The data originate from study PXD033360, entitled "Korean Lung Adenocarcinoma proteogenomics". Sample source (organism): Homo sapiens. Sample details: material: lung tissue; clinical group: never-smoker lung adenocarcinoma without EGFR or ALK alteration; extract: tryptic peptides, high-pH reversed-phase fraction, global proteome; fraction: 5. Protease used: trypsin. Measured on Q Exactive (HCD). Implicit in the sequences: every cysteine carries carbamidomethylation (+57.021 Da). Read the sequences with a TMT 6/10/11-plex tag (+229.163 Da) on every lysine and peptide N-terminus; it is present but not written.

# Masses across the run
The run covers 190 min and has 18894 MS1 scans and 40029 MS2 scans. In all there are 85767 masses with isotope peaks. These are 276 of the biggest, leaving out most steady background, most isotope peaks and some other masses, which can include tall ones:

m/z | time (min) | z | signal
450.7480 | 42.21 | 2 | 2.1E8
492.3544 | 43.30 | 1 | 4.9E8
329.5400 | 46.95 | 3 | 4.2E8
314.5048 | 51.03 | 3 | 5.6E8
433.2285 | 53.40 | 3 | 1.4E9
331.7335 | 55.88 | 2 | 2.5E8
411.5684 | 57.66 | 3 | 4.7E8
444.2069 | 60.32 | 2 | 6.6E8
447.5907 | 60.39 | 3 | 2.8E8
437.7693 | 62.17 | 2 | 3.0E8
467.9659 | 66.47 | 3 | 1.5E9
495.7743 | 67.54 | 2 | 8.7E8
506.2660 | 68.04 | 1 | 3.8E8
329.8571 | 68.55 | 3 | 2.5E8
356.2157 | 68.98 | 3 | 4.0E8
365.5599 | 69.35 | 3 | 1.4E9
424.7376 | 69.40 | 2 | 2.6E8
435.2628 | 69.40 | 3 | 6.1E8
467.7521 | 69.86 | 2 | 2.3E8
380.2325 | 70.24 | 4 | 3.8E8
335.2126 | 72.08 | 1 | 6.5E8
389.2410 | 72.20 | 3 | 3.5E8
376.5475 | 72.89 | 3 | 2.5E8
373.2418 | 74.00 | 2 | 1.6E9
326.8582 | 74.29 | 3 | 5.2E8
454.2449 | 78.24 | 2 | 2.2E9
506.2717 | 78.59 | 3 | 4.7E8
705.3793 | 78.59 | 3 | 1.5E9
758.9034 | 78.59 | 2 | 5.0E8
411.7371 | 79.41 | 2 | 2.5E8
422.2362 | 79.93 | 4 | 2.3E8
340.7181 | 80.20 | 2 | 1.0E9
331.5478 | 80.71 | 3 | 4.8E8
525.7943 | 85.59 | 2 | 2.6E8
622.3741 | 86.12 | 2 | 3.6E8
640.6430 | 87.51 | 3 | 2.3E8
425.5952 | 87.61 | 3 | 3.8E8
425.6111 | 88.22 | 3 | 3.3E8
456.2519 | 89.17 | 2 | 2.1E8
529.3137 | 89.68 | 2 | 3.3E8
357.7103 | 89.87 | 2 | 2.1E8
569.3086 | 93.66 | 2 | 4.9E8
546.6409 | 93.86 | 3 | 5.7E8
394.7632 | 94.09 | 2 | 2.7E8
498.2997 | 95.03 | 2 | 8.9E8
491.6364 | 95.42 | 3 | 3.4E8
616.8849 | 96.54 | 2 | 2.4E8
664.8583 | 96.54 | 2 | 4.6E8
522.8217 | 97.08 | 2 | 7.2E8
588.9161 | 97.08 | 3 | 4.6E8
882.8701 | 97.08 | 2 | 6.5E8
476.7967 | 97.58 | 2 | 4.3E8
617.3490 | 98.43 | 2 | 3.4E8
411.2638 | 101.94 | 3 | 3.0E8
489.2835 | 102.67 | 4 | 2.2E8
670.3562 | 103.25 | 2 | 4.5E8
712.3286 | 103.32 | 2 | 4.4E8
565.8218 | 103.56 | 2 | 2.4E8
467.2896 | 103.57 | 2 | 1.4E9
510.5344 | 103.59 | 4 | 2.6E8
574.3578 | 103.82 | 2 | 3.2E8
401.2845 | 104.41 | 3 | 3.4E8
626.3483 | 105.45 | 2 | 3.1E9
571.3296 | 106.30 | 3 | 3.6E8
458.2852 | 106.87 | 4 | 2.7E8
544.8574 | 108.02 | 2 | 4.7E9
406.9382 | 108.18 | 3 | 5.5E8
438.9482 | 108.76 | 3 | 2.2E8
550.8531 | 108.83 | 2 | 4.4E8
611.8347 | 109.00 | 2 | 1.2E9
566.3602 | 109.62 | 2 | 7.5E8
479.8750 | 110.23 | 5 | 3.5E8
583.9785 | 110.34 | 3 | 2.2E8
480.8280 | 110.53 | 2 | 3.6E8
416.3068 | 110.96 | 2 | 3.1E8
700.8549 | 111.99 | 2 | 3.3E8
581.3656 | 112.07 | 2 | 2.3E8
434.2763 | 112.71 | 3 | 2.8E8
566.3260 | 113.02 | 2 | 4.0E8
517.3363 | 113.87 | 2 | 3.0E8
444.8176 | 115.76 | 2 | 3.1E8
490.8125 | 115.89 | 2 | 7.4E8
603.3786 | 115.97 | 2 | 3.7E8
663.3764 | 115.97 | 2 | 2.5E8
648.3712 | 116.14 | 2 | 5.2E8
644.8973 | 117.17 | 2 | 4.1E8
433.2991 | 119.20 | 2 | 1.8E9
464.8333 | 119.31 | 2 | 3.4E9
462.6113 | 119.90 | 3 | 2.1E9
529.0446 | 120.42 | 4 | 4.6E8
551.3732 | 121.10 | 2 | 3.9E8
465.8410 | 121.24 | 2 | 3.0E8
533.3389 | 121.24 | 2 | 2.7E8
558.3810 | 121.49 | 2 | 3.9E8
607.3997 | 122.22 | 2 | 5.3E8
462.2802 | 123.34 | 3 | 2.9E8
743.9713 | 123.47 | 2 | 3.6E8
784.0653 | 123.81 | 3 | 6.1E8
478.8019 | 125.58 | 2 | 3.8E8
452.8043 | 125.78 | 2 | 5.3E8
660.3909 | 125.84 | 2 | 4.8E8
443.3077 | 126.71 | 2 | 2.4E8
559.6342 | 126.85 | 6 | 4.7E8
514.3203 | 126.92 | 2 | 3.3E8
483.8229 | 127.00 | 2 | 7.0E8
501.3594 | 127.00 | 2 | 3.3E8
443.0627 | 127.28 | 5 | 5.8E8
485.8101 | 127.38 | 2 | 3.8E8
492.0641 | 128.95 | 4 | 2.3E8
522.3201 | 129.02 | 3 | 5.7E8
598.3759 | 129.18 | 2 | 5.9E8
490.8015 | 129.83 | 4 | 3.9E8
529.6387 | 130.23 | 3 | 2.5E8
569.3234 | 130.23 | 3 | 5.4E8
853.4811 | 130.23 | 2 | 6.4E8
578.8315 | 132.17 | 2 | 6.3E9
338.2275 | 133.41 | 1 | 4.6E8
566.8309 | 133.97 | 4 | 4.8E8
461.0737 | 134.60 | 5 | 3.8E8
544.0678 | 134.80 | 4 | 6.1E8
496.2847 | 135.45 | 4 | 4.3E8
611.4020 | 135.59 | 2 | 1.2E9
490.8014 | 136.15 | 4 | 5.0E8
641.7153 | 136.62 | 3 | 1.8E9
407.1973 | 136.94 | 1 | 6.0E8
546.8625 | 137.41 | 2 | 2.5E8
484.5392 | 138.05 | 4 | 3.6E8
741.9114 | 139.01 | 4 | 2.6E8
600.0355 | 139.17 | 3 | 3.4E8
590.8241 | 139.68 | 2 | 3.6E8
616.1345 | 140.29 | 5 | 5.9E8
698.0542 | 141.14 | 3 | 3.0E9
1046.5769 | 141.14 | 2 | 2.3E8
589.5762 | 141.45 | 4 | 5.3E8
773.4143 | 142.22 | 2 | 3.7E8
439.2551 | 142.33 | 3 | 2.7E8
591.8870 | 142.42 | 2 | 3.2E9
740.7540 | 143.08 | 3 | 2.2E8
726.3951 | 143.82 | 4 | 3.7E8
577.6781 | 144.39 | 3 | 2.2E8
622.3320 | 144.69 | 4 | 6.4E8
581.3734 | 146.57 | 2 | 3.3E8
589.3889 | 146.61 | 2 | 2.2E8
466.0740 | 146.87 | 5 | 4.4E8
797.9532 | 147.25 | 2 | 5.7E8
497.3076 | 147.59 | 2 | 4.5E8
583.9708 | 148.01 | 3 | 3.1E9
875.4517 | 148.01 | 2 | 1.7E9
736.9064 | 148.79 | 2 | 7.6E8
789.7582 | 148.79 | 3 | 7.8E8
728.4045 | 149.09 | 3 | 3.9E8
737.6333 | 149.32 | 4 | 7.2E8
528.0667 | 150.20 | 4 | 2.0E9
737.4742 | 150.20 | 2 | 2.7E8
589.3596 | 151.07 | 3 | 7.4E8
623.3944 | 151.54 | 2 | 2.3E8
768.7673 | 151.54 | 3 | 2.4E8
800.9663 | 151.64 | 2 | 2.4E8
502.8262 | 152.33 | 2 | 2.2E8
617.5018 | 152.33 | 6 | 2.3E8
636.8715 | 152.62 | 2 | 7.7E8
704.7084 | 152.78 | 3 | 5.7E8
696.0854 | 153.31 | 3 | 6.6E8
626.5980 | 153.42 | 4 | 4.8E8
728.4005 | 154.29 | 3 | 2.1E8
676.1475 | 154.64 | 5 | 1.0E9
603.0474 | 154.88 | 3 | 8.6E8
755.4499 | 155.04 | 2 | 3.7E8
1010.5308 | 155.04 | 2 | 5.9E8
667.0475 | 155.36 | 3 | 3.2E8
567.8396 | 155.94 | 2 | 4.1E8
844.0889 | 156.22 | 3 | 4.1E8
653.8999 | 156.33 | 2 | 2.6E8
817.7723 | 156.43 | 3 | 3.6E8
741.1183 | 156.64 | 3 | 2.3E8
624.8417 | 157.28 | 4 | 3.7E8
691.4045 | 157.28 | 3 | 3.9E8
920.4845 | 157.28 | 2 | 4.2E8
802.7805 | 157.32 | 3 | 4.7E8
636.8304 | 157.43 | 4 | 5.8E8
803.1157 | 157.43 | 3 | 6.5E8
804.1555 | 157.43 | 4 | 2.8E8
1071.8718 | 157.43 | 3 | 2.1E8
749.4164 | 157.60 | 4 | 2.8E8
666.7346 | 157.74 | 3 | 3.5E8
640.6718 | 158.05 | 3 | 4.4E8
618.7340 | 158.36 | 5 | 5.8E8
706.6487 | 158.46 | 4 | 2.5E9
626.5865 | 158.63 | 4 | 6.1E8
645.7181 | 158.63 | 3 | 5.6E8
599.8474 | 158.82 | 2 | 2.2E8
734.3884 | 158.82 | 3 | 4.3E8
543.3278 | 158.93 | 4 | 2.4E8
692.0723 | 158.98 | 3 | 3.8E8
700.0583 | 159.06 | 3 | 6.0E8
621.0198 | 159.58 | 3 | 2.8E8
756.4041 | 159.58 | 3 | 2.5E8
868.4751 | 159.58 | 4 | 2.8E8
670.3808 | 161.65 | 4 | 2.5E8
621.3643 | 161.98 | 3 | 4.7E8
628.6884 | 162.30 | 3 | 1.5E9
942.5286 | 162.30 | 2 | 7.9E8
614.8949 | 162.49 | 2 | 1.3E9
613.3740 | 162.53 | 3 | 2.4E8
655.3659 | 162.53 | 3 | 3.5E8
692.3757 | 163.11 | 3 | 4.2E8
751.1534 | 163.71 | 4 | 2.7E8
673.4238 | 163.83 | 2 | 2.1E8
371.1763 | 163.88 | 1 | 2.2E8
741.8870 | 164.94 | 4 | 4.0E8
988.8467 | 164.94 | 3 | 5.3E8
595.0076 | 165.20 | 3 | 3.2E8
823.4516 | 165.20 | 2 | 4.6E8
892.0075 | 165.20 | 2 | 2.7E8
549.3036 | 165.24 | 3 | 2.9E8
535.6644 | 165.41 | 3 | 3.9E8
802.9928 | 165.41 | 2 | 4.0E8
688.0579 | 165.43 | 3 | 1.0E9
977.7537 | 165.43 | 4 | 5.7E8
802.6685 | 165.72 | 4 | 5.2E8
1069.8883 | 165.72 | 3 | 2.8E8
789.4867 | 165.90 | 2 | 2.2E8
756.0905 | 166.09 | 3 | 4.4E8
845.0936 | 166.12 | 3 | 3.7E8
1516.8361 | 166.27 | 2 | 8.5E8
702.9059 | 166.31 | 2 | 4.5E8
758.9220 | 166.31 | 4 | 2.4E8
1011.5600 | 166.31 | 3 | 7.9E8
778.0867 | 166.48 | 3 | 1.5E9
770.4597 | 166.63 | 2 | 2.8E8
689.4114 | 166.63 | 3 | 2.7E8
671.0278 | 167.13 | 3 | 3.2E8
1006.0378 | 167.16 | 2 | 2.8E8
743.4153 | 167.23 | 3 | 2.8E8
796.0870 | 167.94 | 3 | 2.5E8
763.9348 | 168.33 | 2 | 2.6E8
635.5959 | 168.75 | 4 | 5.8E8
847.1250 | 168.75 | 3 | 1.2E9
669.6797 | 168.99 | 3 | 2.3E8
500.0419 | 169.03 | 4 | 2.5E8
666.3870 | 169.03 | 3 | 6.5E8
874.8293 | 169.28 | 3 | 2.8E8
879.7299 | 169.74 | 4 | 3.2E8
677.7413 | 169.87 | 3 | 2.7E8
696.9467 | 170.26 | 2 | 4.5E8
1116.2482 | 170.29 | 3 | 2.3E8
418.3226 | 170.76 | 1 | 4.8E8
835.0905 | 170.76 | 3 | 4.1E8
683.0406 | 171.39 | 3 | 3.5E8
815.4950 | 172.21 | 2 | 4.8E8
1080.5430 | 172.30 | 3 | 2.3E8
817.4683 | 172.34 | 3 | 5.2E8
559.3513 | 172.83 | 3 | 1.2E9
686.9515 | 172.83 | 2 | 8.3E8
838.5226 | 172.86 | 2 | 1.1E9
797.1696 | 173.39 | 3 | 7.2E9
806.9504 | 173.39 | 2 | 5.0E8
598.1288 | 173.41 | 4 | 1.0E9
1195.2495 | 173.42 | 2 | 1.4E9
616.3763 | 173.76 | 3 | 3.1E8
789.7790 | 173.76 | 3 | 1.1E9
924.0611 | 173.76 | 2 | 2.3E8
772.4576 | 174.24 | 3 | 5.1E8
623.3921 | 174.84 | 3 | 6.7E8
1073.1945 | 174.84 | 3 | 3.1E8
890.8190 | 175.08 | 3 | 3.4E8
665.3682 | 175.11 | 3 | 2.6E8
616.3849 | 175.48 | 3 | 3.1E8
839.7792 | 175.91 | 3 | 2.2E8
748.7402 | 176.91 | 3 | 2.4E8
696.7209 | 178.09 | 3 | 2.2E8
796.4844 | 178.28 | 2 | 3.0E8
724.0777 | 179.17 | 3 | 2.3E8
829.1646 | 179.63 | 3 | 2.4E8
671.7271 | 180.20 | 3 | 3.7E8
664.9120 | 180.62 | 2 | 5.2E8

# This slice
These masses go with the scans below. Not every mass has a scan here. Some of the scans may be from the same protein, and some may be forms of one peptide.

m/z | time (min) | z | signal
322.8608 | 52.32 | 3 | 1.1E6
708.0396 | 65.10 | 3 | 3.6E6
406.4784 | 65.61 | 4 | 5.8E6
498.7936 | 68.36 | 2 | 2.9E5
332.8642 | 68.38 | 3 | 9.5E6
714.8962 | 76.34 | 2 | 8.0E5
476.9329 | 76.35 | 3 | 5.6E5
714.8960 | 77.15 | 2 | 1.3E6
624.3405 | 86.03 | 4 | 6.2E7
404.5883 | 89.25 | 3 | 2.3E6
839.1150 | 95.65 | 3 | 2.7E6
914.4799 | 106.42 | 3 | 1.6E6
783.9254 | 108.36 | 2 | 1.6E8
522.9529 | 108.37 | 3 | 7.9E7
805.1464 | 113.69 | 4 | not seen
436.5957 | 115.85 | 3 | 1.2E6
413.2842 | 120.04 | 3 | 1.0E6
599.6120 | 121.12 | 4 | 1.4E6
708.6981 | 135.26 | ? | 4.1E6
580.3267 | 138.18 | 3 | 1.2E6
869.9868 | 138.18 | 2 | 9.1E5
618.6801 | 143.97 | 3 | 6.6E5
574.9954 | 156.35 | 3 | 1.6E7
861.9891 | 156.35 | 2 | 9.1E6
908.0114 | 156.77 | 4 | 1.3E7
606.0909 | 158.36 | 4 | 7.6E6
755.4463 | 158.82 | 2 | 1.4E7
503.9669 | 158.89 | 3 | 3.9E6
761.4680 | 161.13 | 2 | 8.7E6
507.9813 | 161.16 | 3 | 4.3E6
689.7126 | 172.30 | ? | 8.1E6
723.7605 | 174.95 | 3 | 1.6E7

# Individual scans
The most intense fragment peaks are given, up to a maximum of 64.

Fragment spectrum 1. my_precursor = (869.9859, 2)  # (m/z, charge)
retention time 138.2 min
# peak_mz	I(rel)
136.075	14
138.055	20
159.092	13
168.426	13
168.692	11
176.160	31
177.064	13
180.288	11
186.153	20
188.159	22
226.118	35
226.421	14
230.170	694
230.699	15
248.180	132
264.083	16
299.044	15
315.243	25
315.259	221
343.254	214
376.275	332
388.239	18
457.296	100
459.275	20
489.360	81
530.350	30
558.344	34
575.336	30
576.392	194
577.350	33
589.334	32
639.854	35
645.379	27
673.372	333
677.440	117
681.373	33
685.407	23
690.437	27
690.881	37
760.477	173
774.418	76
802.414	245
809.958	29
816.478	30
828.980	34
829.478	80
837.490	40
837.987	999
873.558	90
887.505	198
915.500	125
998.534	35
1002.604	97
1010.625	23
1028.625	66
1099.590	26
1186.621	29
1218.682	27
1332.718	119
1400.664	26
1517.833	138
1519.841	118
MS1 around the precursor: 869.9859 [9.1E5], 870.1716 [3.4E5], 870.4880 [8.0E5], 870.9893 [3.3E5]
Explained peaks: 376.275 = y1 +K; 489.360 = y2 +L; 576.392 = y3 +S; 677.440 = y4 +T; 343.254 = b1 +I; 457.296 = b2 +N; 558.344 = b3 +T; 673.372 = b4 +D; 802.414 = b5 +E; 915.500 = b6 +I; 760.477 = y5-CH4SO; 873.558 = y6-CH4SO; 1002.604 = y7-CH4SO; 1218.682 = y9-CH4SO; 1332.718 = y10-CH4SO; 998.534 = b7-CH4SO; 1099.590 = b8-CH4SO; 1186.621 = b9-CH4SO; 315.259 = a1; 530.350 = a3; 645.379 = a4; 774.418 = a5; 887.505 = a6; 837.987 = precursor-CH4SO++; 230.170 = whole tag
First choice: INTDEIM[+15.9949]TSLK
Confidence in the match: 99%
Not ruled out: none in contention
Source protein: Collagen alpha-1(III) chain (COL3A1, P02461)

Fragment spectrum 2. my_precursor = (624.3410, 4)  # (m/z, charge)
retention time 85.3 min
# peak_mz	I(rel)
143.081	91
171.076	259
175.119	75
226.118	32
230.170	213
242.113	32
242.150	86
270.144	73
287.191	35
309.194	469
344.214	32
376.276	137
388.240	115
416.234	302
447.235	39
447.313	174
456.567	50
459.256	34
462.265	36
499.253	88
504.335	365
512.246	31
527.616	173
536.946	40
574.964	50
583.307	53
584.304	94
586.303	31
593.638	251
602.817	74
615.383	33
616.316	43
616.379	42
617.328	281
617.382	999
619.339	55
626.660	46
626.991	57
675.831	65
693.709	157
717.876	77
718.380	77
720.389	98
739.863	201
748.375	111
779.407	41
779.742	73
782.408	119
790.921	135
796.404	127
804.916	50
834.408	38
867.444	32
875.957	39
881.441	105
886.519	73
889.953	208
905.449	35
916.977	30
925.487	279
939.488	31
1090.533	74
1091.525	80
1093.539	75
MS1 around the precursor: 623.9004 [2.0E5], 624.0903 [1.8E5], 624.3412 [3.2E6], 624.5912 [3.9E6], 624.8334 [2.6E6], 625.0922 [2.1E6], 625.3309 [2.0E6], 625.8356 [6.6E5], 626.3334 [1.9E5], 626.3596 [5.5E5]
Explained peaks: 376.276 = y1 +K; 447.313 = y2 +A; 504.335 = y3 +G; 617.382 = y4 +P[+15.9949]; 309.194 = y4++; 886.519 = y7 +P[+15.9949]GV; 693.709 = y19+++; 287.191 = b1 +G; 416.234 = b2 +E; 586.303 = b4 +P[+15.9949]G; 456.567 = b11+++; 748.375 = b13++ +AG; 499.253 = b13+++; 804.916 = b14++ +I; 536.946 = b14+++; 889.953 = b16++ +P[+15.9949]G; 593.638 = b16+++; 939.488 = b17++ +V; 626.660 = b17+++; 675.831 = b11-NH3++; 739.863 = b13-NH3++; 796.404 = b14-NH3++; 881.441 = b16-NH3++; 388.240 = a2; 143.081 = internal P[+15.9949]G-CO; 171.076 = internal P[+15.9949]G; 242.113 = internal P[+15.9949]GA; 242.150 = internal AGI; 270.144 = internal P[+15.9949]GV; 230.170 = whole tag; 626.991 = b17+++ isotope
First choice: GEP[+15.9949]GPRGERGEAGIP[+15.9949]GVP[+15.9949]GAK
Confidence in the match: 70%
Not ruled out: none in contention
Source protein: Collagen alpha-1(III) chain (COL3A1, P02461), if the peptide is right

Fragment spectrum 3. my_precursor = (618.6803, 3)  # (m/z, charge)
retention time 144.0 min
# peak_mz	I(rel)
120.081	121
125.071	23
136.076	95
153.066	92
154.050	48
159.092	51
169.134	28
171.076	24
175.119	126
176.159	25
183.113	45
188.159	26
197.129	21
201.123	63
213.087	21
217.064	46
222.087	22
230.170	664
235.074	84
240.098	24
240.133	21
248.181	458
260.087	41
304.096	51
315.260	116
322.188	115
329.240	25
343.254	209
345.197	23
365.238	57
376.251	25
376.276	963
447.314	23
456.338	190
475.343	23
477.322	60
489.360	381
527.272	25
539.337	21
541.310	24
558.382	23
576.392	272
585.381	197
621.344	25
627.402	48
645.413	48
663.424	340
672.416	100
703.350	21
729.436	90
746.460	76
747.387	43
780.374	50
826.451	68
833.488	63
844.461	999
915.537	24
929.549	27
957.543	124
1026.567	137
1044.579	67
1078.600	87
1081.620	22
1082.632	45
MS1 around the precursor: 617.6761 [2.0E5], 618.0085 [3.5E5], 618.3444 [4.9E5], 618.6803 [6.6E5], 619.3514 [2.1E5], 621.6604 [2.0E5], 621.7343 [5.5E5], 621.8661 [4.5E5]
Explained peaks: 376.276 = y1 +K; 489.360 = y2 +I; 576.392 = y3 +S; 663.424 = y4 +S; 343.254 = b1 +L; 456.338 = b2 +L; 585.381 = b3 +E; 672.416 = b4 +S; 729.436 = b5 +G; 844.461 = b6 +D; 957.543 = b7 +L; 1044.579 = b8 +S; 558.382 = y3-H2O; 645.413 = y4-H2O; 746.460 = y5-CH4SO; 833.488 = y6-CH4SO; 747.387 = y12-H2O++; 826.451 = b6-H2O; 1026.567 = b8-H2O; 315.260 = a1; 929.549 = a7; 183.113 = internal LS-H2O; 201.123 = internal LS; 217.064 = internal SM[+15.9949]-H2O; 235.074 = internal SM[+15.9949]; 260.087 = internal SGD; 230.170 = whole tag
First choice: LLESGDLSM[+15.9949]SSIK
Confidence in the match: 99%
Not ruled out: none in contention
Source protein: AP-3 complex subunit delta-1 (AP3D1, O14617)

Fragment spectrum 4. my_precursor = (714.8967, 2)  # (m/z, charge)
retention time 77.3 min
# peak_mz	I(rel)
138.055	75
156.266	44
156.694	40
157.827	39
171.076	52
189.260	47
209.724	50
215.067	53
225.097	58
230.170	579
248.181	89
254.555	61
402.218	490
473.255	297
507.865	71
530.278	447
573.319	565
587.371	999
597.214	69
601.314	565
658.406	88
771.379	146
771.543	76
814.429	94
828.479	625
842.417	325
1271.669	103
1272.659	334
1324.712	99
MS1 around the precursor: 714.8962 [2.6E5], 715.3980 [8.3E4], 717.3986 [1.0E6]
Explained peaks: 587.371 = y4; 658.406 = y5 +A; 828.479 = y7 +P[+15.9949]G; 402.218 = b2 +GD; 473.255 = b3 +A; 530.278 = b4 +G; 601.314 = b5 +A; 771.379 = b7 +P[+15.9949]G; 842.417 = b8 +A; 573.319 = a5; 814.429 = a8; 171.076 = internal P[+15.9949]G; 230.170 = whole tag
First choice: GDAGAP[+15.9949]GAPGGK
Confidence in the match: 75%
Not ruled out: none in contention
Source protein: Collagen alpha-1(III) chain (COL3A1, P02461), if the peptide is right

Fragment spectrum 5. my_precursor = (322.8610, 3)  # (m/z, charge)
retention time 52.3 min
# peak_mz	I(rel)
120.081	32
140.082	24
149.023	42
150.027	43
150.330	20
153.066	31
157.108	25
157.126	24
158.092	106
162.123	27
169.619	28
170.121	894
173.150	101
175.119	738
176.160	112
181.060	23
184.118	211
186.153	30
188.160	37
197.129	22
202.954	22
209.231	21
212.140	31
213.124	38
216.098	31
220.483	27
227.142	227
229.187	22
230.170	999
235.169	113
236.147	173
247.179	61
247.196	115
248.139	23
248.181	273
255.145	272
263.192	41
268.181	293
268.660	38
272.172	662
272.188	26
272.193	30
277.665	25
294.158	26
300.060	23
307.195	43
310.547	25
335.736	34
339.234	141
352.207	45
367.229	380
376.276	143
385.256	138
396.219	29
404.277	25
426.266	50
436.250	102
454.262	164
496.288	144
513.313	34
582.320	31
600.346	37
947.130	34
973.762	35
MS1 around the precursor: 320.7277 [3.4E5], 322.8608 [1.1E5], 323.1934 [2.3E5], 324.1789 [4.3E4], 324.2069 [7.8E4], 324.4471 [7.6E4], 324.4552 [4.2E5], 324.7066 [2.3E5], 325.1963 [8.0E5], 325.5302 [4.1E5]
Explained peaks: -
First choice: not identified

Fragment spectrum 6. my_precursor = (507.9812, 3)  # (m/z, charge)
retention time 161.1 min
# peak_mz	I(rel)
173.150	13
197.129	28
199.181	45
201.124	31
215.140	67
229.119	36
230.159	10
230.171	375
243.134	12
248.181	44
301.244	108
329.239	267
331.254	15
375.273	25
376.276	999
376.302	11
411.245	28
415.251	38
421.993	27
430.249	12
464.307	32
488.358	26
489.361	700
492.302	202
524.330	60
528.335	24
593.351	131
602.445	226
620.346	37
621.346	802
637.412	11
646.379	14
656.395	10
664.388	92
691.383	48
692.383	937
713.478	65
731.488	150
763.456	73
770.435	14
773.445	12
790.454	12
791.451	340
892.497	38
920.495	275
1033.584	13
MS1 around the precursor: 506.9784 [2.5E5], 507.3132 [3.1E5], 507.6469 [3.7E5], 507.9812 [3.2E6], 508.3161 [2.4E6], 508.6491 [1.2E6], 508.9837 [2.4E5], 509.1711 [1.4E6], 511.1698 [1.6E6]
Explained peaks: 376.276 = y1 +K; 489.361 = y2 +L; 602.445 = y3 +L; 731.488 = y4 +E; 329.239 = b1 +V; 492.302 = b2 +Y; 621.346 = b3 +E; 692.383 = b4 +A; 791.451 = b5 +V; 920.495 = b6 +E; 1033.584 = b7 +L; 713.478 = y4-H2O; 773.445 = b5-H2O; 301.244 = a1; 464.307 = a2; 593.351 = a3; 664.388 = a4; 763.456 = a5; 892.497 = a6; 201.124 = internal VE-CO; 215.140 = internal EL-CO; 229.119 = internal VE; 243.134 = internal EL; 230.171 = whole tag
First choice: VYEAVELLK
Confidence in the match: 99%
Not ruled out: none in contention
Source protein: Gem-associated protein 5 (GEMIN5, Q8TEQ6)

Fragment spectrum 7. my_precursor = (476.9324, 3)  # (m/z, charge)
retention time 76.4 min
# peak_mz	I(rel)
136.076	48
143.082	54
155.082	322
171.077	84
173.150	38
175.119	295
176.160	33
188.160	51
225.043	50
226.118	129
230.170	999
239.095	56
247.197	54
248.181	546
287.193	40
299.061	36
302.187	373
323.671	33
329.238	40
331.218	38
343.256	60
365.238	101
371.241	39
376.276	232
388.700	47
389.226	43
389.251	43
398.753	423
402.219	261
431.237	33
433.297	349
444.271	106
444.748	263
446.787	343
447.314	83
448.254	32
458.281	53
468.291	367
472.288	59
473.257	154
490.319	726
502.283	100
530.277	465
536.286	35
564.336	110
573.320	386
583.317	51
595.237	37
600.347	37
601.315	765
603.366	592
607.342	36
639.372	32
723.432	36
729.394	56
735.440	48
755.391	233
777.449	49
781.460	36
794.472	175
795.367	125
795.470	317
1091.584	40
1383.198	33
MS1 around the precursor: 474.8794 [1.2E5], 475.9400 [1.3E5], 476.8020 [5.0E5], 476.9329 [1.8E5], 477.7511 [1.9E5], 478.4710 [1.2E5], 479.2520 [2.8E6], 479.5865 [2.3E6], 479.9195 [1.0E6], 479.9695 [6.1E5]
Explained peaks: 376.276 = y1 +K; 433.297 = y2 +G; 490.319 = y3 +G; 603.366 = y4 +P[+15.9949]; 302.187 = y4++; 287.193 = b1 +G; 402.219 = b2 +D; 473.257 = b3 +A; 530.277 = b4 +G; 601.315 = b5 +A; 755.391 = b7 +PG; 502.283 = a4; 573.320 = a5; 226.118 = internal GAP; 230.170 = whole tag
First choice: GDAGAPGAP[+15.9949]GGK
Confidence in the match: 90%
Not ruled out: none in contention
Source protein: Collagen alpha-1(III) chain (COL3A1, P02461)

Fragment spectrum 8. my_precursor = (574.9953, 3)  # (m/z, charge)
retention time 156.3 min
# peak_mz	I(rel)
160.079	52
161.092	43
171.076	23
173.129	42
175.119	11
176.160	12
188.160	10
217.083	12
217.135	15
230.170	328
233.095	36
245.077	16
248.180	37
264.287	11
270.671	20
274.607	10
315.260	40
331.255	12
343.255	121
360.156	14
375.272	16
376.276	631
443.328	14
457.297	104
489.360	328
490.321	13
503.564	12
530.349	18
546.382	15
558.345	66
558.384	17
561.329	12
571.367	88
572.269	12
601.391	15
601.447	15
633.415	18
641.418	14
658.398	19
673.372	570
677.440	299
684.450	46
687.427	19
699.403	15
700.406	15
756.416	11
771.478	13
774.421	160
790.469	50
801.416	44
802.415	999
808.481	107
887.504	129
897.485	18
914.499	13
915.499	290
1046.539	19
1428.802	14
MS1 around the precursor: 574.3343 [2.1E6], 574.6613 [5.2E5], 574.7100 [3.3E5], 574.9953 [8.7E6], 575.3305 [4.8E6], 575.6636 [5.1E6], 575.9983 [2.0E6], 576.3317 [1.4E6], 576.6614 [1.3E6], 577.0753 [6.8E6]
Compared with scan 1, the neutral mass is about 15.99 Da lighter. Shared peaks include that scan's b2, b3, b4, b5, b6, y1, y2 and y4.
Explained peaks: 376.276 = y1 +K; 489.360 = y2 +L; 677.440 = y4 +TS; 808.481 = y5 +M; 343.255 = b1 +I; 457.297 = b2 +N; 558.345 = b3 +T; 673.372 = b4 +D; 802.415 = b5 +E; 915.499 = b6 +I; 1046.539 = b7 +M; 558.384 = y3-H2O; 790.469 = y5-H2O; 897.485 = b6-H2O; 315.260 = a1; 530.349 = a3; 774.421 = a5; 887.504 = a6; 217.083 = internal TD; 233.095 = internal MT; 245.077 = internal DE; 230.170 = whole tag
First choice: INTDEIMTSLK
Confidence in the match: 99%
Not ruled out: none in contention
Source protein: Collagen alpha-1(III) chain (COL3A1, P02461)

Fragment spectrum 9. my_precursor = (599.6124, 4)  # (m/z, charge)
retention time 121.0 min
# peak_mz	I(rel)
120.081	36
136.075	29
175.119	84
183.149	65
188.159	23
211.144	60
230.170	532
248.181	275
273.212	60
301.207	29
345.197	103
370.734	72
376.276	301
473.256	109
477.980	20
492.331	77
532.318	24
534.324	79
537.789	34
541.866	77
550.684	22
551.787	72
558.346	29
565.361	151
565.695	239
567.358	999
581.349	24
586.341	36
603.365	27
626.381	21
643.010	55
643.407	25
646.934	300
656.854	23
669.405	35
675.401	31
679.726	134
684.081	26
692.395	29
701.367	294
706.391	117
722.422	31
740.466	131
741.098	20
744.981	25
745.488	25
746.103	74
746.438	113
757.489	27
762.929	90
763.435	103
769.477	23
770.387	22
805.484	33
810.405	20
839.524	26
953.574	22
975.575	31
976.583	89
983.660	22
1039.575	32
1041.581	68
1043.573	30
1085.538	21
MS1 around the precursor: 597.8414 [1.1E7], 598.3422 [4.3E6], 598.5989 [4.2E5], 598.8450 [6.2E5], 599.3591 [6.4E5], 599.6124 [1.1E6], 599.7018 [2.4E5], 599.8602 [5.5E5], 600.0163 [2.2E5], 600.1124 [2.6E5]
Explained peaks: 376.276 = y1 +K; 757.489 = y4 +PQR; 983.660 = y6 +IL; 492.331 = y6++; 541.866 = y7++ +V; 646.934 = y9++ +PL; 565.361 = y13+++; 684.081 = y16+++ +QLD; 345.197 = b1 +D; 473.256 = b2 +Q; 586.341 = b3 +L; 701.367 = b4 +D; 551.787 = b8++; 656.854 = b10++ +PL; 706.391 = b11++ +V; 762.929 = b12++ +I; 643.407 = y3-NH3; 740.466 = y4-NH3; 370.734 = y4-NH3++; 744.981 = y11-NH3++; 770.387 = b5-H2O; 1085.538 = b8-NH3; 558.346 = a3; 230.170 = whole tag; 565.695 = y13+++ isotope; 745.488 = y11-NH3++ isotope; 763.435 = b12++ isotope
First choice: DQLDSTGRPLVILPQRK via the M+1 peak
Confidence in the match: 99%
Not ruled out: none in contention
Source protein: Transcription termination factor 2 (TTF2, Q9UNY4)

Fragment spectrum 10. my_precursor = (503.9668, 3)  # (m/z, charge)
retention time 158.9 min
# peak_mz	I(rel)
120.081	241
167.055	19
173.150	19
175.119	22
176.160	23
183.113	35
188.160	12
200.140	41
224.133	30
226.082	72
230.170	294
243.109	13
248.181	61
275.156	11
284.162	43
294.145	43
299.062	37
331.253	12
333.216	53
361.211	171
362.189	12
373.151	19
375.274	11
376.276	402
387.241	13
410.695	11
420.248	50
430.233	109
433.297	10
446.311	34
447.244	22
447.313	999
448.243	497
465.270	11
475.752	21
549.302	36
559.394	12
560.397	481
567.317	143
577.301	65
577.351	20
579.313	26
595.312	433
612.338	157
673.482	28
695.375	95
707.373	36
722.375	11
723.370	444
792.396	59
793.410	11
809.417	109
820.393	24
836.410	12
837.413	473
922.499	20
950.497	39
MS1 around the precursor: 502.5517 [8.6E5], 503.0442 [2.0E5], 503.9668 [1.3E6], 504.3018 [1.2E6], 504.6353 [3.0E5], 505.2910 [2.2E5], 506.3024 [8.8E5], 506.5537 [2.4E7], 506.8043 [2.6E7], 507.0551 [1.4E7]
Explained peaks: 376.276 = y1 +K; 447.313 = y2 +A; 560.397 = y3 +L; 673.482 = y4 +L; 361.211 = b1 +M; 448.243 = b2 +S; 595.312 = b3 +F; 723.370 = b4 +Q; 837.413 = b5 +N; 950.497 = b6 +L; 430.233 = b2-H2O; 577.301 = b3-H2O; 820.393 = b5-NH3; 333.216 = a1; 420.248 = a2; 567.317 = a3; 695.375 = a4; 809.417 = a5; 922.499 = a6; 243.109 = internal QN; 120.081 = imm(F); 230.170 = whole tag
First choice: MSFQNLLAK
Confidence in the match: 99%
Not ruled out: none in contention
Source protein: AP-3 complex subunit delta-1 (AP3D1, O14617)

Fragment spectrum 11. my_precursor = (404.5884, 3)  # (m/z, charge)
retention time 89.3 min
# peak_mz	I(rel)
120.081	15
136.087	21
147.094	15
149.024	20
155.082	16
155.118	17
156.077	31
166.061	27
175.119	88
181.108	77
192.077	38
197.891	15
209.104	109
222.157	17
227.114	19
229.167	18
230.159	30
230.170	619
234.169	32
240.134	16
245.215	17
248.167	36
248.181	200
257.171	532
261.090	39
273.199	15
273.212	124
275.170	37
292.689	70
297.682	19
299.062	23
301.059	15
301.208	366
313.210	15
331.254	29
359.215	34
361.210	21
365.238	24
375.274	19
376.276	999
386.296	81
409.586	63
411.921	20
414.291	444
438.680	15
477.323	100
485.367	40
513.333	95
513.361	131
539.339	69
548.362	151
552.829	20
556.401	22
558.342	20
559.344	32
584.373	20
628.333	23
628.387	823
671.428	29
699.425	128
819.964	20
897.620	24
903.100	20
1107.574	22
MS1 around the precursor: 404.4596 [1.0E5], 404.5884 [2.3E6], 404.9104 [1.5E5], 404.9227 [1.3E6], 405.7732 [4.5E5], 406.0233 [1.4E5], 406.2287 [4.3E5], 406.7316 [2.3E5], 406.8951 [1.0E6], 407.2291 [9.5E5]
Explained peaks: -
First choice: unknown

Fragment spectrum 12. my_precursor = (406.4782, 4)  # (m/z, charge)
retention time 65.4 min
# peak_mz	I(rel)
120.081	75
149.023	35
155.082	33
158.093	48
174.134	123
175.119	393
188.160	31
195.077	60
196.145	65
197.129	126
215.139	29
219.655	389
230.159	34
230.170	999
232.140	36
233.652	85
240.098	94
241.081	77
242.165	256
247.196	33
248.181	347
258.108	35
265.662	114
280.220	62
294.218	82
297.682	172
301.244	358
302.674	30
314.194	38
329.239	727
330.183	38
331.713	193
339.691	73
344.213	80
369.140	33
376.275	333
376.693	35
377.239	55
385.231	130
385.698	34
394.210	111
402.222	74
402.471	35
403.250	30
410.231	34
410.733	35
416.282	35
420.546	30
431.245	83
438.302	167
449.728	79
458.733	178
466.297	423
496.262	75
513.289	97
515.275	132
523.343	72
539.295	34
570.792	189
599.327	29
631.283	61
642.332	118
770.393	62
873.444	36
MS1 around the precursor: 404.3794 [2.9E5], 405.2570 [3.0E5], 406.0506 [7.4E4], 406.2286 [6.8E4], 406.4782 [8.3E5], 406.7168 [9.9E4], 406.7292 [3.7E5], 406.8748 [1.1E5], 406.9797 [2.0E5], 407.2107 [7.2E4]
Explained peaks: 175.119 = y1 +R; 265.662 = y4++ +QAR; 330.183 = y5++ +E; 394.210 = y6++ +Q; 458.733 = y7++ +E; 515.275 = y8++ +L; 329.239 = b1 +V; 466.297 = b2 +H; 233.652 = b2++; 297.682 = b3++ +Q; 158.093 = y1-NH3; 314.194 = y2-NH3; 385.231 = y3-NH3; 513.289 = y4-NH3; 642.332 = y5-NH3; 770.393 = y6-NH3; 385.698 = y6-NH3++; 449.728 = y7-H2O++; 570.792 = y9-NH3++; 410.231 = b5-NH3++; 301.244 = a1; 438.302 = a2; 402.222 = precursor-NH3++++; 240.098 = internal EQ-H2O; 258.108 = internal EQ; 230.170 = whole tag; 402.471 = precursor-NH3++++ isotope; 410.733 = b5-NH3++ isotope
First choice: VHQLEQEQARR
Confidence in the match: 99%
Not ruled out: none in contention
Source protein: BSD domain-containing protein 1 (BSDC1, Q9NW68)

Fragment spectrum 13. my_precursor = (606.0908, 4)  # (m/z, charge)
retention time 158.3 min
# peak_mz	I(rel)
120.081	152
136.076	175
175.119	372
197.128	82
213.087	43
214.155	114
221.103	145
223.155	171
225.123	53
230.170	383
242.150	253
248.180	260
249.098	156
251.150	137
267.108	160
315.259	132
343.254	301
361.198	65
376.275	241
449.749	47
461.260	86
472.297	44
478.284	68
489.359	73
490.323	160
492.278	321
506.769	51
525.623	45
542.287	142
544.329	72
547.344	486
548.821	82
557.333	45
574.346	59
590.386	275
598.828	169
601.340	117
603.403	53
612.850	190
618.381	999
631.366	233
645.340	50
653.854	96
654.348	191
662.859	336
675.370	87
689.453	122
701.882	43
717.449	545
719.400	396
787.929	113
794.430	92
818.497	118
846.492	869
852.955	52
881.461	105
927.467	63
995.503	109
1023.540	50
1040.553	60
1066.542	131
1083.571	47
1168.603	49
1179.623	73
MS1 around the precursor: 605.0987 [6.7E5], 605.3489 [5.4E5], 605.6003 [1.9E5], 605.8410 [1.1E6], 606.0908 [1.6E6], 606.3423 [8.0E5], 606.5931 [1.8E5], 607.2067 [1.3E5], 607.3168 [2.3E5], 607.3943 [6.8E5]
Explained peaks: 175.119 = y1 +R; 478.284 = y3 +FR; 449.749 = y7++; 506.769 = y8++ +N; 1083.571 = y9 +A; 542.287 = y9++; 598.828 = y10++ +L; 662.859 = y11++ +Q; 719.400 = y12++ +L; 787.929 = y13++ +H; 525.623 = y13+++; 343.254 = b1 +L; 490.323 = b2 +F; 547.344 = b3 +G; 618.381 = b4 +A; 717.449 = b5 +V; 846.492 = b6 +E; 492.278 = b7++ +H; 548.821 = b8++ +L; 612.850 = b9++ +Q; 461.260 = y3-NH3; 574.346 = y4-NH3; 631.366 = y5-NH3; 794.430 = y6-NH3; 881.461 = y7-NH3; 995.503 = y8-NH3; 1066.542 = y9-NH3; 1179.623 = y10-NH3; 653.854 = y11-H2O++; 654.348 = y11-NH3++; 315.259 = a1; 590.386 = a4; 689.453 = a5; 818.497 = a6; 601.340 = precursor-H2O++++; 214.155 = internal LQ-CO; 223.155 = internal HL-CO; 242.150 = internal LQ; 249.098 = internal EH-H2O; 251.150 = internal HL; 267.108 = internal EH; 120.081 = imm(F); 136.076 = imm(Y); 230.170 = whole tag
First choice: LFGAVEHLQLANSYGLFRR via the M+1 peak
Confidence in the match: 99%
Not ruled out: none in contention
Source protein: Lipase maturation factor 2 (LMF2, Q9BU23)

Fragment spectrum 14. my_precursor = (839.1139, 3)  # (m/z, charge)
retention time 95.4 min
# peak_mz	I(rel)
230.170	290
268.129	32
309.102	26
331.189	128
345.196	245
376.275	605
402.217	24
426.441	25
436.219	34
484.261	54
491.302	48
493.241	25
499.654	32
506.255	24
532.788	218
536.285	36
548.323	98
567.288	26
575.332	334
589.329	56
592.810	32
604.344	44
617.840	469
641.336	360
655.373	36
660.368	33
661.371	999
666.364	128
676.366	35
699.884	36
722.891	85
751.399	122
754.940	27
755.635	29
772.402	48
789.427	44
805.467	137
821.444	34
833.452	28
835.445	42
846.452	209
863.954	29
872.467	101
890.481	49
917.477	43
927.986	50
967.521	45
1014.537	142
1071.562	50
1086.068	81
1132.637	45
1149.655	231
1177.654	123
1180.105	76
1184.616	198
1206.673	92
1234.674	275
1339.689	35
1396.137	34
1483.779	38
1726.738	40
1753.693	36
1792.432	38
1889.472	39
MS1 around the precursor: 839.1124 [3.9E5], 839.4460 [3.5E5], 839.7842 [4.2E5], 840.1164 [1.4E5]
Explained peaks: 376.275 = y1 +K; 491.302 = y2 +D; 548.323 = y3 +G; 661.371 = y4 +P[+15.9949]; 331.189 = y4++; 789.427 = y5 +Q; 846.452 = y6 +G; 1014.537 = y8 +PA; 1071.562 = y9 +G; 536.285 = y9++; 1184.616 = y10 +P[+15.9949]; 592.810 = y10++; 641.336 = y11++ +P; 1086.068 = y21++; 345.196 = b1 +D; 402.217 = b2 +G; 655.373 = b4 +PR; 967.521 = b8; 484.261 = b8++; 532.788 = b9++ +P; 1177.654 = b10 +I; 589.329 = b10++; 1234.674 = b11 +G; 617.840 = b11++; 666.364 = b12++ +P; 722.891 = b13++ +P[+15.9949]; 751.399 = b14++ +G; 835.445 = b16++ +PA; 863.954 = b17++ +G; 927.986 = b18++ +Q; 772.402 = y5-NH3; 1483.779 = b14-H2O; 1149.655 = a10; 1206.673 = a11; 268.129 = internal GPP[+15.9949]; 436.219 = internal PP[+15.9949]GPA; 493.241 = internal PP[+15.9949]GPAG; 230.170 = whole tag
First choice: DGPRGPTGPIGPP[+15.9949]GPAGQP[+15.9949]GDK
Confidence in the match: 90%
Not ruled out: none in contention
Source protein: Collagen alpha-1(III) chain (COL3A1, P02461)

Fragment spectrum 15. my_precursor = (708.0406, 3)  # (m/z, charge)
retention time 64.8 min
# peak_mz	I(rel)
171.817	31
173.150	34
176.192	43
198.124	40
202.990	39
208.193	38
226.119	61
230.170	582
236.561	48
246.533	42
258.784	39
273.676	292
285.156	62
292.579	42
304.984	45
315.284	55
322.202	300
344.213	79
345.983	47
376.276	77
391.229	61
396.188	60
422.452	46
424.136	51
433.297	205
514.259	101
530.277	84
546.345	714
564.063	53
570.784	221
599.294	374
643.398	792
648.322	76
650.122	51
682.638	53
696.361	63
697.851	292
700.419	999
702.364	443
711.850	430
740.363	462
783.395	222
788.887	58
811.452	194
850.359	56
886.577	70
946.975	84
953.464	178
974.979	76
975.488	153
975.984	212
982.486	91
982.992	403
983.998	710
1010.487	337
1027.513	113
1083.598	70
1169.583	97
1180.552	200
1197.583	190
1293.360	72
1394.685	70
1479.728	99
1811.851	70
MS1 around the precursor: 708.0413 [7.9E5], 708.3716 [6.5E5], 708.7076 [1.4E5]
Explained peaks: 376.276 = y1 +K; 433.297 = y2 +G; 546.345 = y3 +P[+15.9949]; 273.676 = y3++; 643.398 = y4 +P; 322.202 = y4++; 700.419 = y5 +G; 344.213 = b1 +N; 530.277 = b3 +GE; 1027.513 = b9; 514.259 = b9++; 570.784 = b10++ +P[+15.9949]; 1197.583 = b11 +G; 599.294 = b11++; 711.850 = b13++ +PQ; 740.363 = b14++ +G; 788.887 = b15++ +P; 811.452 = y6-NH3; 783.395 = b6-NH3; 953.464 = b8-NH3; 1010.487 = b9-NH3; 1180.552 = b11-NH3; 1169.583 = a11; 702.364 = precursor-NH3+++; 198.124 = internal PQ-CO; 226.119 = internal PQ; 396.188 = internal P[+15.9949]GPQ; 230.170 = whole tag
First choice: NGERGGP[+15.9949]GGP[+15.9949]GPQGPP[+15.9949]GK
Confidence in the match: 70%
Not ruled out: none in contention
Source protein: Collagen alpha-1(III) chain (COL3A1, P02461), if the peptide is right

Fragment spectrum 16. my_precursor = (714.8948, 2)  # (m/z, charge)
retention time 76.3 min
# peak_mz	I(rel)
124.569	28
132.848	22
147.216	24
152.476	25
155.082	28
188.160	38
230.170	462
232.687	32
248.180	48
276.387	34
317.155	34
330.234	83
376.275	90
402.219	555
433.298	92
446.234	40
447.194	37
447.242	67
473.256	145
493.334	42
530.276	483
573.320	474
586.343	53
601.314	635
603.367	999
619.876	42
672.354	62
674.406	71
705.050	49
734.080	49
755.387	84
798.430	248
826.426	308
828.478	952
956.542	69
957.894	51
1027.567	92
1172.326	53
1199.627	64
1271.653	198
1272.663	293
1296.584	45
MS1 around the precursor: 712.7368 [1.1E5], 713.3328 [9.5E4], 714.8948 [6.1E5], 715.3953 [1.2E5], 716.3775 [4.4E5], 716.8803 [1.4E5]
Same neutral mass as scan 7, in a different charge state and at about the same time. Recurring here: scan 7's b2, b3, b4, b5, b7, y1, y2 and y4.
Explained peaks: 376.275 = y1 +K; 433.298 = y2 +G; 603.367 = y4 +P[+15.9949]G; 674.406 = y5 +A; 828.478 = y7 +PG; 956.542 = y9 +GA; 1027.567 = y10 +A; 402.219 = b2 +GD; 473.256 = b3 +A; 530.276 = b4 +G; 601.314 = b5 +A; 755.387 = b7 +PG; 826.426 = b8 +A; 586.343 = y4-NH3; 573.320 = a5; 798.430 = a8; 155.082 = internal PG; 230.170 = whole tag
First choice: GDAGAPGAP[+15.9949]GGK
Confidence in the match: 75%
Not ruled out: none in contention
Source protein: Collagen alpha-1(III) chain (COL3A1, P02461), if the peptide is right

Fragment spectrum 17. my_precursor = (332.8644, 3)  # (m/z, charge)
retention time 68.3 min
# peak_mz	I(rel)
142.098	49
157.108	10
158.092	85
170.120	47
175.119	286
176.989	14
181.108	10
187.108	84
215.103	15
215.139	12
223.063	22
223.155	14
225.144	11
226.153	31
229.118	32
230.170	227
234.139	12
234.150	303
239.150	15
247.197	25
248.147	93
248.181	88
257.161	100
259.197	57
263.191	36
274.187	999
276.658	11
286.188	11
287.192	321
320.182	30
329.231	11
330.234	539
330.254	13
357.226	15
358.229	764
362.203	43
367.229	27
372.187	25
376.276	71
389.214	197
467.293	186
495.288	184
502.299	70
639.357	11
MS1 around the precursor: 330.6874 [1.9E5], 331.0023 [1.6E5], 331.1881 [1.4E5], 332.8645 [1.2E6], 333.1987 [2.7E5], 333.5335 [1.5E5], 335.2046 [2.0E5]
Explained peaks: 175.119 = y1 +R; 274.187 = y2 +V; 389.214 = y3 +D; 502.299 = y4 +I; 639.357 = y5 +H; 320.182 = y5++; 287.192 = b1 +G; 358.229 = b2 +A; 495.288 = b3 +H; 248.147 = b3++; 362.203 = b5++ +ID; 157.108 = y1-H2O; 158.092 = y1-NH3; 257.161 = y2-NH3; 372.187 = y3-NH3; 259.197 = a1; 330.234 = a2; 467.293 = a3; 187.108 = internal DV-CO; 215.103 = internal DV; 229.118 = internal ID; 230.170 = whole tag
First choice: GAHIDVR
Confidence in the match: 99%
Not ruled out: none in contention
Source protein: Ankyrin repeat and KH domain-containing protein 1 (ANKHD1, Q8IWZ3) (or a close relative)

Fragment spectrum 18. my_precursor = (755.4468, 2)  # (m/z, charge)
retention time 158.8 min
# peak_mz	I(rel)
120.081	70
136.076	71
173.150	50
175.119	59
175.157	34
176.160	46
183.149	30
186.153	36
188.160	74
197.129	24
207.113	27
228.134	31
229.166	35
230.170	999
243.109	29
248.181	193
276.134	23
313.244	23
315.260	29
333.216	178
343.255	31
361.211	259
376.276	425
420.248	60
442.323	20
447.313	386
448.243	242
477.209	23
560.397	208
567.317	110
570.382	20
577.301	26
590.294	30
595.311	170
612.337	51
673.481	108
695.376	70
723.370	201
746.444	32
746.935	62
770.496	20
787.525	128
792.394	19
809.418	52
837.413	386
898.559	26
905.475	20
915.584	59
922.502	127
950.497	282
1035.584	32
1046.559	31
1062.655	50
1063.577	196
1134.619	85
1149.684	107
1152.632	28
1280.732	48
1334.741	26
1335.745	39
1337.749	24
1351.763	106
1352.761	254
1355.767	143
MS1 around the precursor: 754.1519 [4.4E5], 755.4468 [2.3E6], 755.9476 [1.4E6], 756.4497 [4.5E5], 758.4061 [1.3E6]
The same neutral mass as scan 10, in a different charge state and at about the same time. Recurring here: scan 10's b3, b4, b5, b6, y1, y2, y3 and y4.
Explained peaks: 376.276 = y1 +K; 447.313 = y2 +A; 560.397 = y3 +L; 673.481 = y4 +L; 787.525 = y5 +N; 915.584 = y6 +Q; 1062.655 = y7 +F; 1149.684 = y8 +S; 361.211 = b1 +M; 448.243 = b2 +S; 595.311 = b3 +F; 723.370 = b4 +Q; 837.413 = b5 +N; 950.497 = b6 +L; 1063.577 = b7 +L; 1134.619 = b8 +A; 770.496 = y5-NH3; 898.559 = y6-NH3; 577.301 = b3-H2O; 1046.559 = b7-NH3; 333.216 = a1; 420.248 = a2; 567.317 = a3; 695.376 = a4; 809.418 = a5; 922.502 = a6; 1035.584 = a7; 746.444 = precursor-H2O++; 746.935 = precursor-NH3++; 228.134 = internal NL; 243.109 = internal QN; 276.134 = internal FQ; 477.209 = internal SFQN; 120.081 = imm(F); 230.170 = whole tag
First choice: MSFQNLLAK
Confidence in the match: 99%
Not ruled out: none in contention
Source protein: AP-3 complex subunit delta-1 (AP3D1, O14617)

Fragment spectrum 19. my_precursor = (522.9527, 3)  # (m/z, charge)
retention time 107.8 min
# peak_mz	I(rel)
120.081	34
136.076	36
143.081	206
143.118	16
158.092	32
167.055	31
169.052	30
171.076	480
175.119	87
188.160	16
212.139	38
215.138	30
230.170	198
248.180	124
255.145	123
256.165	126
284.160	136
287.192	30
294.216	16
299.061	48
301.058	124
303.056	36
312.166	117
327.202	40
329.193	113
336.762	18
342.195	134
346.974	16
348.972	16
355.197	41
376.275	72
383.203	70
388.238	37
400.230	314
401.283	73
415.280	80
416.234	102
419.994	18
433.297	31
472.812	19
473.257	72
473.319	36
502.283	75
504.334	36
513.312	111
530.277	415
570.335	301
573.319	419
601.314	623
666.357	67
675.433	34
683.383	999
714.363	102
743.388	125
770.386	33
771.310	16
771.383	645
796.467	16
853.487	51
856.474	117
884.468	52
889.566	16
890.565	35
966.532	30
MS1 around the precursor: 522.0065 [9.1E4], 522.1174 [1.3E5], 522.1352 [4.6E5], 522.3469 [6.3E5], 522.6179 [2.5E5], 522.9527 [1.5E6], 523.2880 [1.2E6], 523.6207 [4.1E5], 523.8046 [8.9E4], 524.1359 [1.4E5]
Explained peaks: 175.119 = y1 +R; 329.193 = y3 +GP; 400.230 = y4 +A; 513.312 = y5 +I; 570.335 = y6 +G; 683.383 = y7 +P[+15.9949]; 342.195 = y7++; 796.467 = y8 +L; 853.487 = y9 +G; 966.532 = y10 +P[+15.9949]; 287.192 = b1 +G; 416.234 = b2 +E; 473.257 = b3 +G; 530.277 = b4 +G; 601.314 = b5 +A; 714.363 = b6 +P[+15.9949]; 771.383 = b7 +G; 884.468 = b8 +L; 158.092 = y1-NH3; 255.145 = y2-NH3; 312.166 = y3-NH3; 383.203 = y4-NH3; 666.357 = y7-NH3; 388.238 = a2; 502.283 = a4; 573.319 = a5; 743.388 = a7; 856.474 = a8; 143.081 = internal P[+15.9949]G-CO; 171.076 = internal P[+15.9949]G; 284.160 = internal P[+15.9949]GL; 355.197 = internal AP[+15.9949]GL; 230.170 = whole tag
First choice: GEGGAP[+15.9949]GLP[+15.9949]GIAGPR
Confidence in the match: 90%
Not ruled out: none in contention
Source protein: Collagen alpha-1(III) chain (COL3A1, P02461)

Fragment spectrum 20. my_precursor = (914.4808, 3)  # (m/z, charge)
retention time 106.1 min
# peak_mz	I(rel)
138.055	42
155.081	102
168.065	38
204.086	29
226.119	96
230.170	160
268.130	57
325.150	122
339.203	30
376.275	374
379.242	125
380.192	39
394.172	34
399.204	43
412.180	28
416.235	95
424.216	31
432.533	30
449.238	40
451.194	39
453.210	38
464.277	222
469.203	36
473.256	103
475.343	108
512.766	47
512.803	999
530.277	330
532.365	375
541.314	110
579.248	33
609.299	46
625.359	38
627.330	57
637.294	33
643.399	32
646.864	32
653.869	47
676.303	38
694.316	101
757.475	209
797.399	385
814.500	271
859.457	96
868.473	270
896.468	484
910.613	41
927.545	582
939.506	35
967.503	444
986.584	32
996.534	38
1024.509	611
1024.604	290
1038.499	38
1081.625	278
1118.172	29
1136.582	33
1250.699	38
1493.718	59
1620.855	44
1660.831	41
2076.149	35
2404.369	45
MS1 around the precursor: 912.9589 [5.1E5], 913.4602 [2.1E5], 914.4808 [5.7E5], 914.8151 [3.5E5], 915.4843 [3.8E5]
Explained peaks: 376.275 = y1 +K; 475.343 = y2 +V; 532.365 = y3 +G; 757.475 = y5 +PQ; 379.242 = y5++; 814.500 = y6 +G; 927.545 = y7 +P[+15.9949]; 464.277 = y7++; 1024.604 = y8 +P; 512.803 = y8++; 1081.625 = y9 +G; 541.314 = y9++; 625.359 = y11++ +PA; 653.869 = y12++ +G; 1620.855 = y16; 859.457 = y17++ +P; 416.235 = b2 +GE; 473.256 = b3 +G; 530.277 = b4 +G; 627.330 = b5 +P; 797.399 = b7 +P[+15.9949]G; 896.468 = b8 +V; 967.503 = b9 +A; 643.399 = y4-NH3; 868.473 = a8; 939.506 = a9; 155.081 = internal GP; 226.119 = internal PQ; 268.130 = internal GPP[+15.9949]; 325.150 = internal GGPP[+15.9949]; 412.180 = internal PP[+15.9949]GGS; 453.210 = internal P[+15.9949]GPQG; 469.203 = internal PP[+15.9949]GGSG; 230.170 = whole tag
First choice: GEGGPP[+15.9949]GVAGPP[+15.9949]GGSGPAGPP[+15.9949]GPQGVK
Confidence in the match: 70%
Not ruled out: none in contention
Source protein: Collagen alpha-1(III) chain (COL3A1, P02461), if the peptide is right

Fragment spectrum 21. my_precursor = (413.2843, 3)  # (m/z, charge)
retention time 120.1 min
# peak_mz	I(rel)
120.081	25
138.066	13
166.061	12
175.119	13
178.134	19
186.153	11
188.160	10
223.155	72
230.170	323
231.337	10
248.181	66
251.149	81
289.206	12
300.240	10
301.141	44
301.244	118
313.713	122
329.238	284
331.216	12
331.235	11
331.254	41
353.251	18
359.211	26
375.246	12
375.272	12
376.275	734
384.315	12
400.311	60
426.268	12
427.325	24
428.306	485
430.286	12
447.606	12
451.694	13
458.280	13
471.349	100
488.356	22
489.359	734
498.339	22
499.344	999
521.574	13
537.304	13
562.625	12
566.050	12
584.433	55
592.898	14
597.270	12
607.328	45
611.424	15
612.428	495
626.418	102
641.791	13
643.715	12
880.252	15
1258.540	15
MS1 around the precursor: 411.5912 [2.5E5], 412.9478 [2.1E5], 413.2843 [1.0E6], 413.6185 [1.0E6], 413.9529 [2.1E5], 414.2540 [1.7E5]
Explained peaks: 376.275 = y1 +K; 489.359 = y2 +L; 626.418 = y3 +H; 313.713 = y3++; 329.238 = b1 +V; 428.306 = b2 +V; 499.344 = b3 +A; 612.428 = b4 +L; 375.246 = b5++ +H; 301.244 = a1; 400.311 = a2; 471.349 = a3; 584.433 = a4; 223.155 = internal LH-CO; 251.149 = internal LH; 230.170 = whole tag
First choice: VVALHLK
Confidence in the match: 99%
Not ruled out: none in contention
Source protein: Transcription termination factor 2 (TTF2, Q9UNY4)

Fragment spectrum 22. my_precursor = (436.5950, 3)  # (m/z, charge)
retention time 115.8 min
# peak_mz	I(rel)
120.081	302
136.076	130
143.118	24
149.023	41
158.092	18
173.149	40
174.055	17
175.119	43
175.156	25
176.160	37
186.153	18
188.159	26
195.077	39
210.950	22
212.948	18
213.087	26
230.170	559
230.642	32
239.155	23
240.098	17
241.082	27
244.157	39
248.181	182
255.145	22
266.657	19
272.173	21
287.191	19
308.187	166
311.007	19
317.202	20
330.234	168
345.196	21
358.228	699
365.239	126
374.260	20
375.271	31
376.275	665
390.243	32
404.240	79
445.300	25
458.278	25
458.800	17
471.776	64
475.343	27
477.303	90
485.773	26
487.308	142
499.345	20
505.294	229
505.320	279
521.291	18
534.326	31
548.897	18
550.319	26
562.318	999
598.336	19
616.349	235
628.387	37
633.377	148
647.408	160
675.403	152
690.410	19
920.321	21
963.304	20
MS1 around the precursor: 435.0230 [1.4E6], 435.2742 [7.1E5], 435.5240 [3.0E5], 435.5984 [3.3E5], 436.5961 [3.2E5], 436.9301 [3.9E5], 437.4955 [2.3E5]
Explained peaks: 376.275 = y1 +K; 505.320 = y2 +E; 633.377 = y3 +Q; 358.228 = b1 +Q; 505.294 = b2 +F; 562.318 = b3 +G; 675.403 = b4 +L; 487.308 = y2-H2O; 244.157 = y2-H2O++; 616.349 = y3-NH3; 308.187 = y3-H2O++; 330.234 = a1; 477.303 = a2; 534.326 = a3; 647.408 = a4; 120.081 = imm(F); 230.170 = whole tag
First choice: QFGLQEK
Confidence in the match: 98%
Not ruled out: none in contention
Source protein: Lipase maturation factor 2 (LMF2, Q9BU23)

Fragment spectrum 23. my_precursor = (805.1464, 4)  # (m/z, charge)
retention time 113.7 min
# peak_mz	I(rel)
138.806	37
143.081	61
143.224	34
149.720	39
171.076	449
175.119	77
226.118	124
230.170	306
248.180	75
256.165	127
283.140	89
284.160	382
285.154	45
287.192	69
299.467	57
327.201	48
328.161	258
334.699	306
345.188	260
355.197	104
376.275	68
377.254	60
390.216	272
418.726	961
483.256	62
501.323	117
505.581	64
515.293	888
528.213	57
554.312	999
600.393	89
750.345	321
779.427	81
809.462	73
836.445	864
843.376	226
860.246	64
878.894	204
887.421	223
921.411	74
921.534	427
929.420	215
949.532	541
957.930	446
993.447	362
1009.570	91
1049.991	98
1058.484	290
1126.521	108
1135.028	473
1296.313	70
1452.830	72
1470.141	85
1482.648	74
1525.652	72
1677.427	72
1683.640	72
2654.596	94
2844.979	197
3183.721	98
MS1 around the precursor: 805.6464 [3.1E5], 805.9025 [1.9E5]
Explained peaks: 175.119 = y1 +R; 345.188 = y3 +P[+15.9949]G; 515.293 = y5 +GL; 887.421 = y9; 1058.484 = y11 +GN; 750.345 = y15++; 843.376 = y17++ +GE; 878.894 = y18++ +A; 929.420 = y19++ +T; 957.930 = y20++ +G; 993.447 = y21++ +A; 1049.991 = y22++ +L; 1135.028 = y24++ +P[+15.9949]G; 287.192 = b1 +G; 554.312 = b4 +PP[+15.9949]G; 779.427 = b6 +PQ; 836.445 = b7 +G; 949.532 = b8 +L; 328.161 = y3-NH3; 1482.648 = y15-NH3; 1126.521 = y24-NH3++; 921.534 = a8; 143.081 = internal P[+15.9949]G-CO; 171.076 = internal P[+15.9949]G; 226.118 = internal PQ; 283.140 = internal GPQ; 284.160 = internal GLP[+15.9949]; 355.197 = internal P[+15.9949]GLA; 230.170 = whole tag
First choice: GPP[+15.9949]GPQGLP[+15.9949]GLAGTAGEP[+15.9949]GRDGNP[+15.9949]GSDGLP[+15.9949]GR
Confidence in the match: 70%
Not ruled out: none in contention
Source protein: Collagen alpha-1(III) chain (COL3A1, P02461), if the peptide is right

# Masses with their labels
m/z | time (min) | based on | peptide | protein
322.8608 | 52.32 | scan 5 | unlabelled | -
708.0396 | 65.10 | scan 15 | NGERGGP[+15.9949]GGP[+15.9949]GPQGPP[+15.9949]GK (uncertain) | COL3A1, if the peptide is right
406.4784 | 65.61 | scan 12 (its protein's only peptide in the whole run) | VHQLEQEQARR | BSDC1 (rests on one peptide)
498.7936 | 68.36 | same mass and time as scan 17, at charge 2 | GAHIDVR | ANKHD1 (or a close relative)
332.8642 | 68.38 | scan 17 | GAHIDVR | ANKHD1 (or a close relative)
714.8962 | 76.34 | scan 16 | GDAGAPGAP[+15.9949]GGK (uncertain) | COL3A1, if the peptide is right
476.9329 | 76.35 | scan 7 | GDAGAPGAP[+15.9949]GGK | COL3A1
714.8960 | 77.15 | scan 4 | GDAGAP[+15.9949]GAPGGK (uncertain) | COL3A1, if the peptide is right
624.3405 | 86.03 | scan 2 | GEP[+15.9949]GPRGERGEAGIP[+15.9949]GVP[+15.9949]GAK (uncertain) | COL3A1, if the peptide is right
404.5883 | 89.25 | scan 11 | unlabelled | -
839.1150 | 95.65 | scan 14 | DGPRGPTGPIGPP[+15.9949]GPAGQP[+15.9949]GDK | COL3A1
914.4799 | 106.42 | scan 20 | GEGGPP[+15.9949]GVAGPP[+15.9949]GGSGPAGPP[+15.9949]GPQGVK (uncertain) | COL3A1, if the peptide is right
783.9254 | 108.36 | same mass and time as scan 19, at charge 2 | GEGGAP[+15.9949]GLP[+15.9949]GIAGPR | COL3A1
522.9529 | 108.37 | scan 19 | GEGGAP[+15.9949]GLP[+15.9949]GIAGPR | COL3A1
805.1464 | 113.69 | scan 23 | GPP[+15.9949]GPQGLP[+15.9949]GLAGTAGEP[+15.9949]GRDGNP[+15.9949]GSDGLP[+15.9949]GR (uncertain) | COL3A1, if the peptide is right
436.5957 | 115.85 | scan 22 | QFGLQEK | LMF2
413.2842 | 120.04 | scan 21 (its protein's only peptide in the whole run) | VVALHLK | TTF2 (rests on one peptide)
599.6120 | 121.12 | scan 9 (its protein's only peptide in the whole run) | DQLDSTGRPLVILPQRK via the M+1 peak | TTF2 (rests on one peptide)
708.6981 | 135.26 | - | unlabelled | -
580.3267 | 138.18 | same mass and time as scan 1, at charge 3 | INTDEIM[+15.9949]TSLK | COL3A1
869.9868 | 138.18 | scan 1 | INTDEIM[+15.9949]TSLK | COL3A1
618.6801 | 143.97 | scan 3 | LLESGDLSM[+15.9949]SSIK | AP3D1
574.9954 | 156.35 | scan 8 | INTDEIMTSLK | COL3A1
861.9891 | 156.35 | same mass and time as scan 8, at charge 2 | INTDEIMTSLK | COL3A1
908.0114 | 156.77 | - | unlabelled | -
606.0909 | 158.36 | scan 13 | LFGAVEHLQLANSYGLFRR via the M+1 peak | LMF2
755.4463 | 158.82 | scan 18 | MSFQNLLAK | AP3D1
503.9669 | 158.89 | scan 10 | MSFQNLLAK | AP3D1
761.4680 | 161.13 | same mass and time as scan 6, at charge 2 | VYEAVELLK | GEMIN5
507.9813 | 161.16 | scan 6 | VYEAVELLK | GEMIN5
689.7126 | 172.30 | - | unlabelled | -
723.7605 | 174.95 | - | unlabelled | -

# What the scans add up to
- Scans 1, 7, 8, 14 and 19: 4 peptides of Collagen alpha-1(III) chain (COL3A1, P02461). These scans cover residues 663-674, 758-794 and 1229-1239 of its 1466 residues. Scans 2, 4, 15, 16, 20 and 23 may belong here too.
- Scans 3, 10 and 18: 2 peptides of AP-3 complex subunit delta-1 (AP3D1, O14617). These scans cover residues 1061-1073 and 1079-1087 of its 1153 residues.
- Scans 9 and 21: 2 peptides of Transcription termination factor 2 (TTF2, Q9UNY4). These scans cover residues 823-839 and 1024-1030 of its 1162 residues.
- Scans 13 and 22: 2 peptides of Lipase maturation factor 2 (LMF2, Q9BU23). These scans cover residues 439-457 and 601-607 of its 707 residues.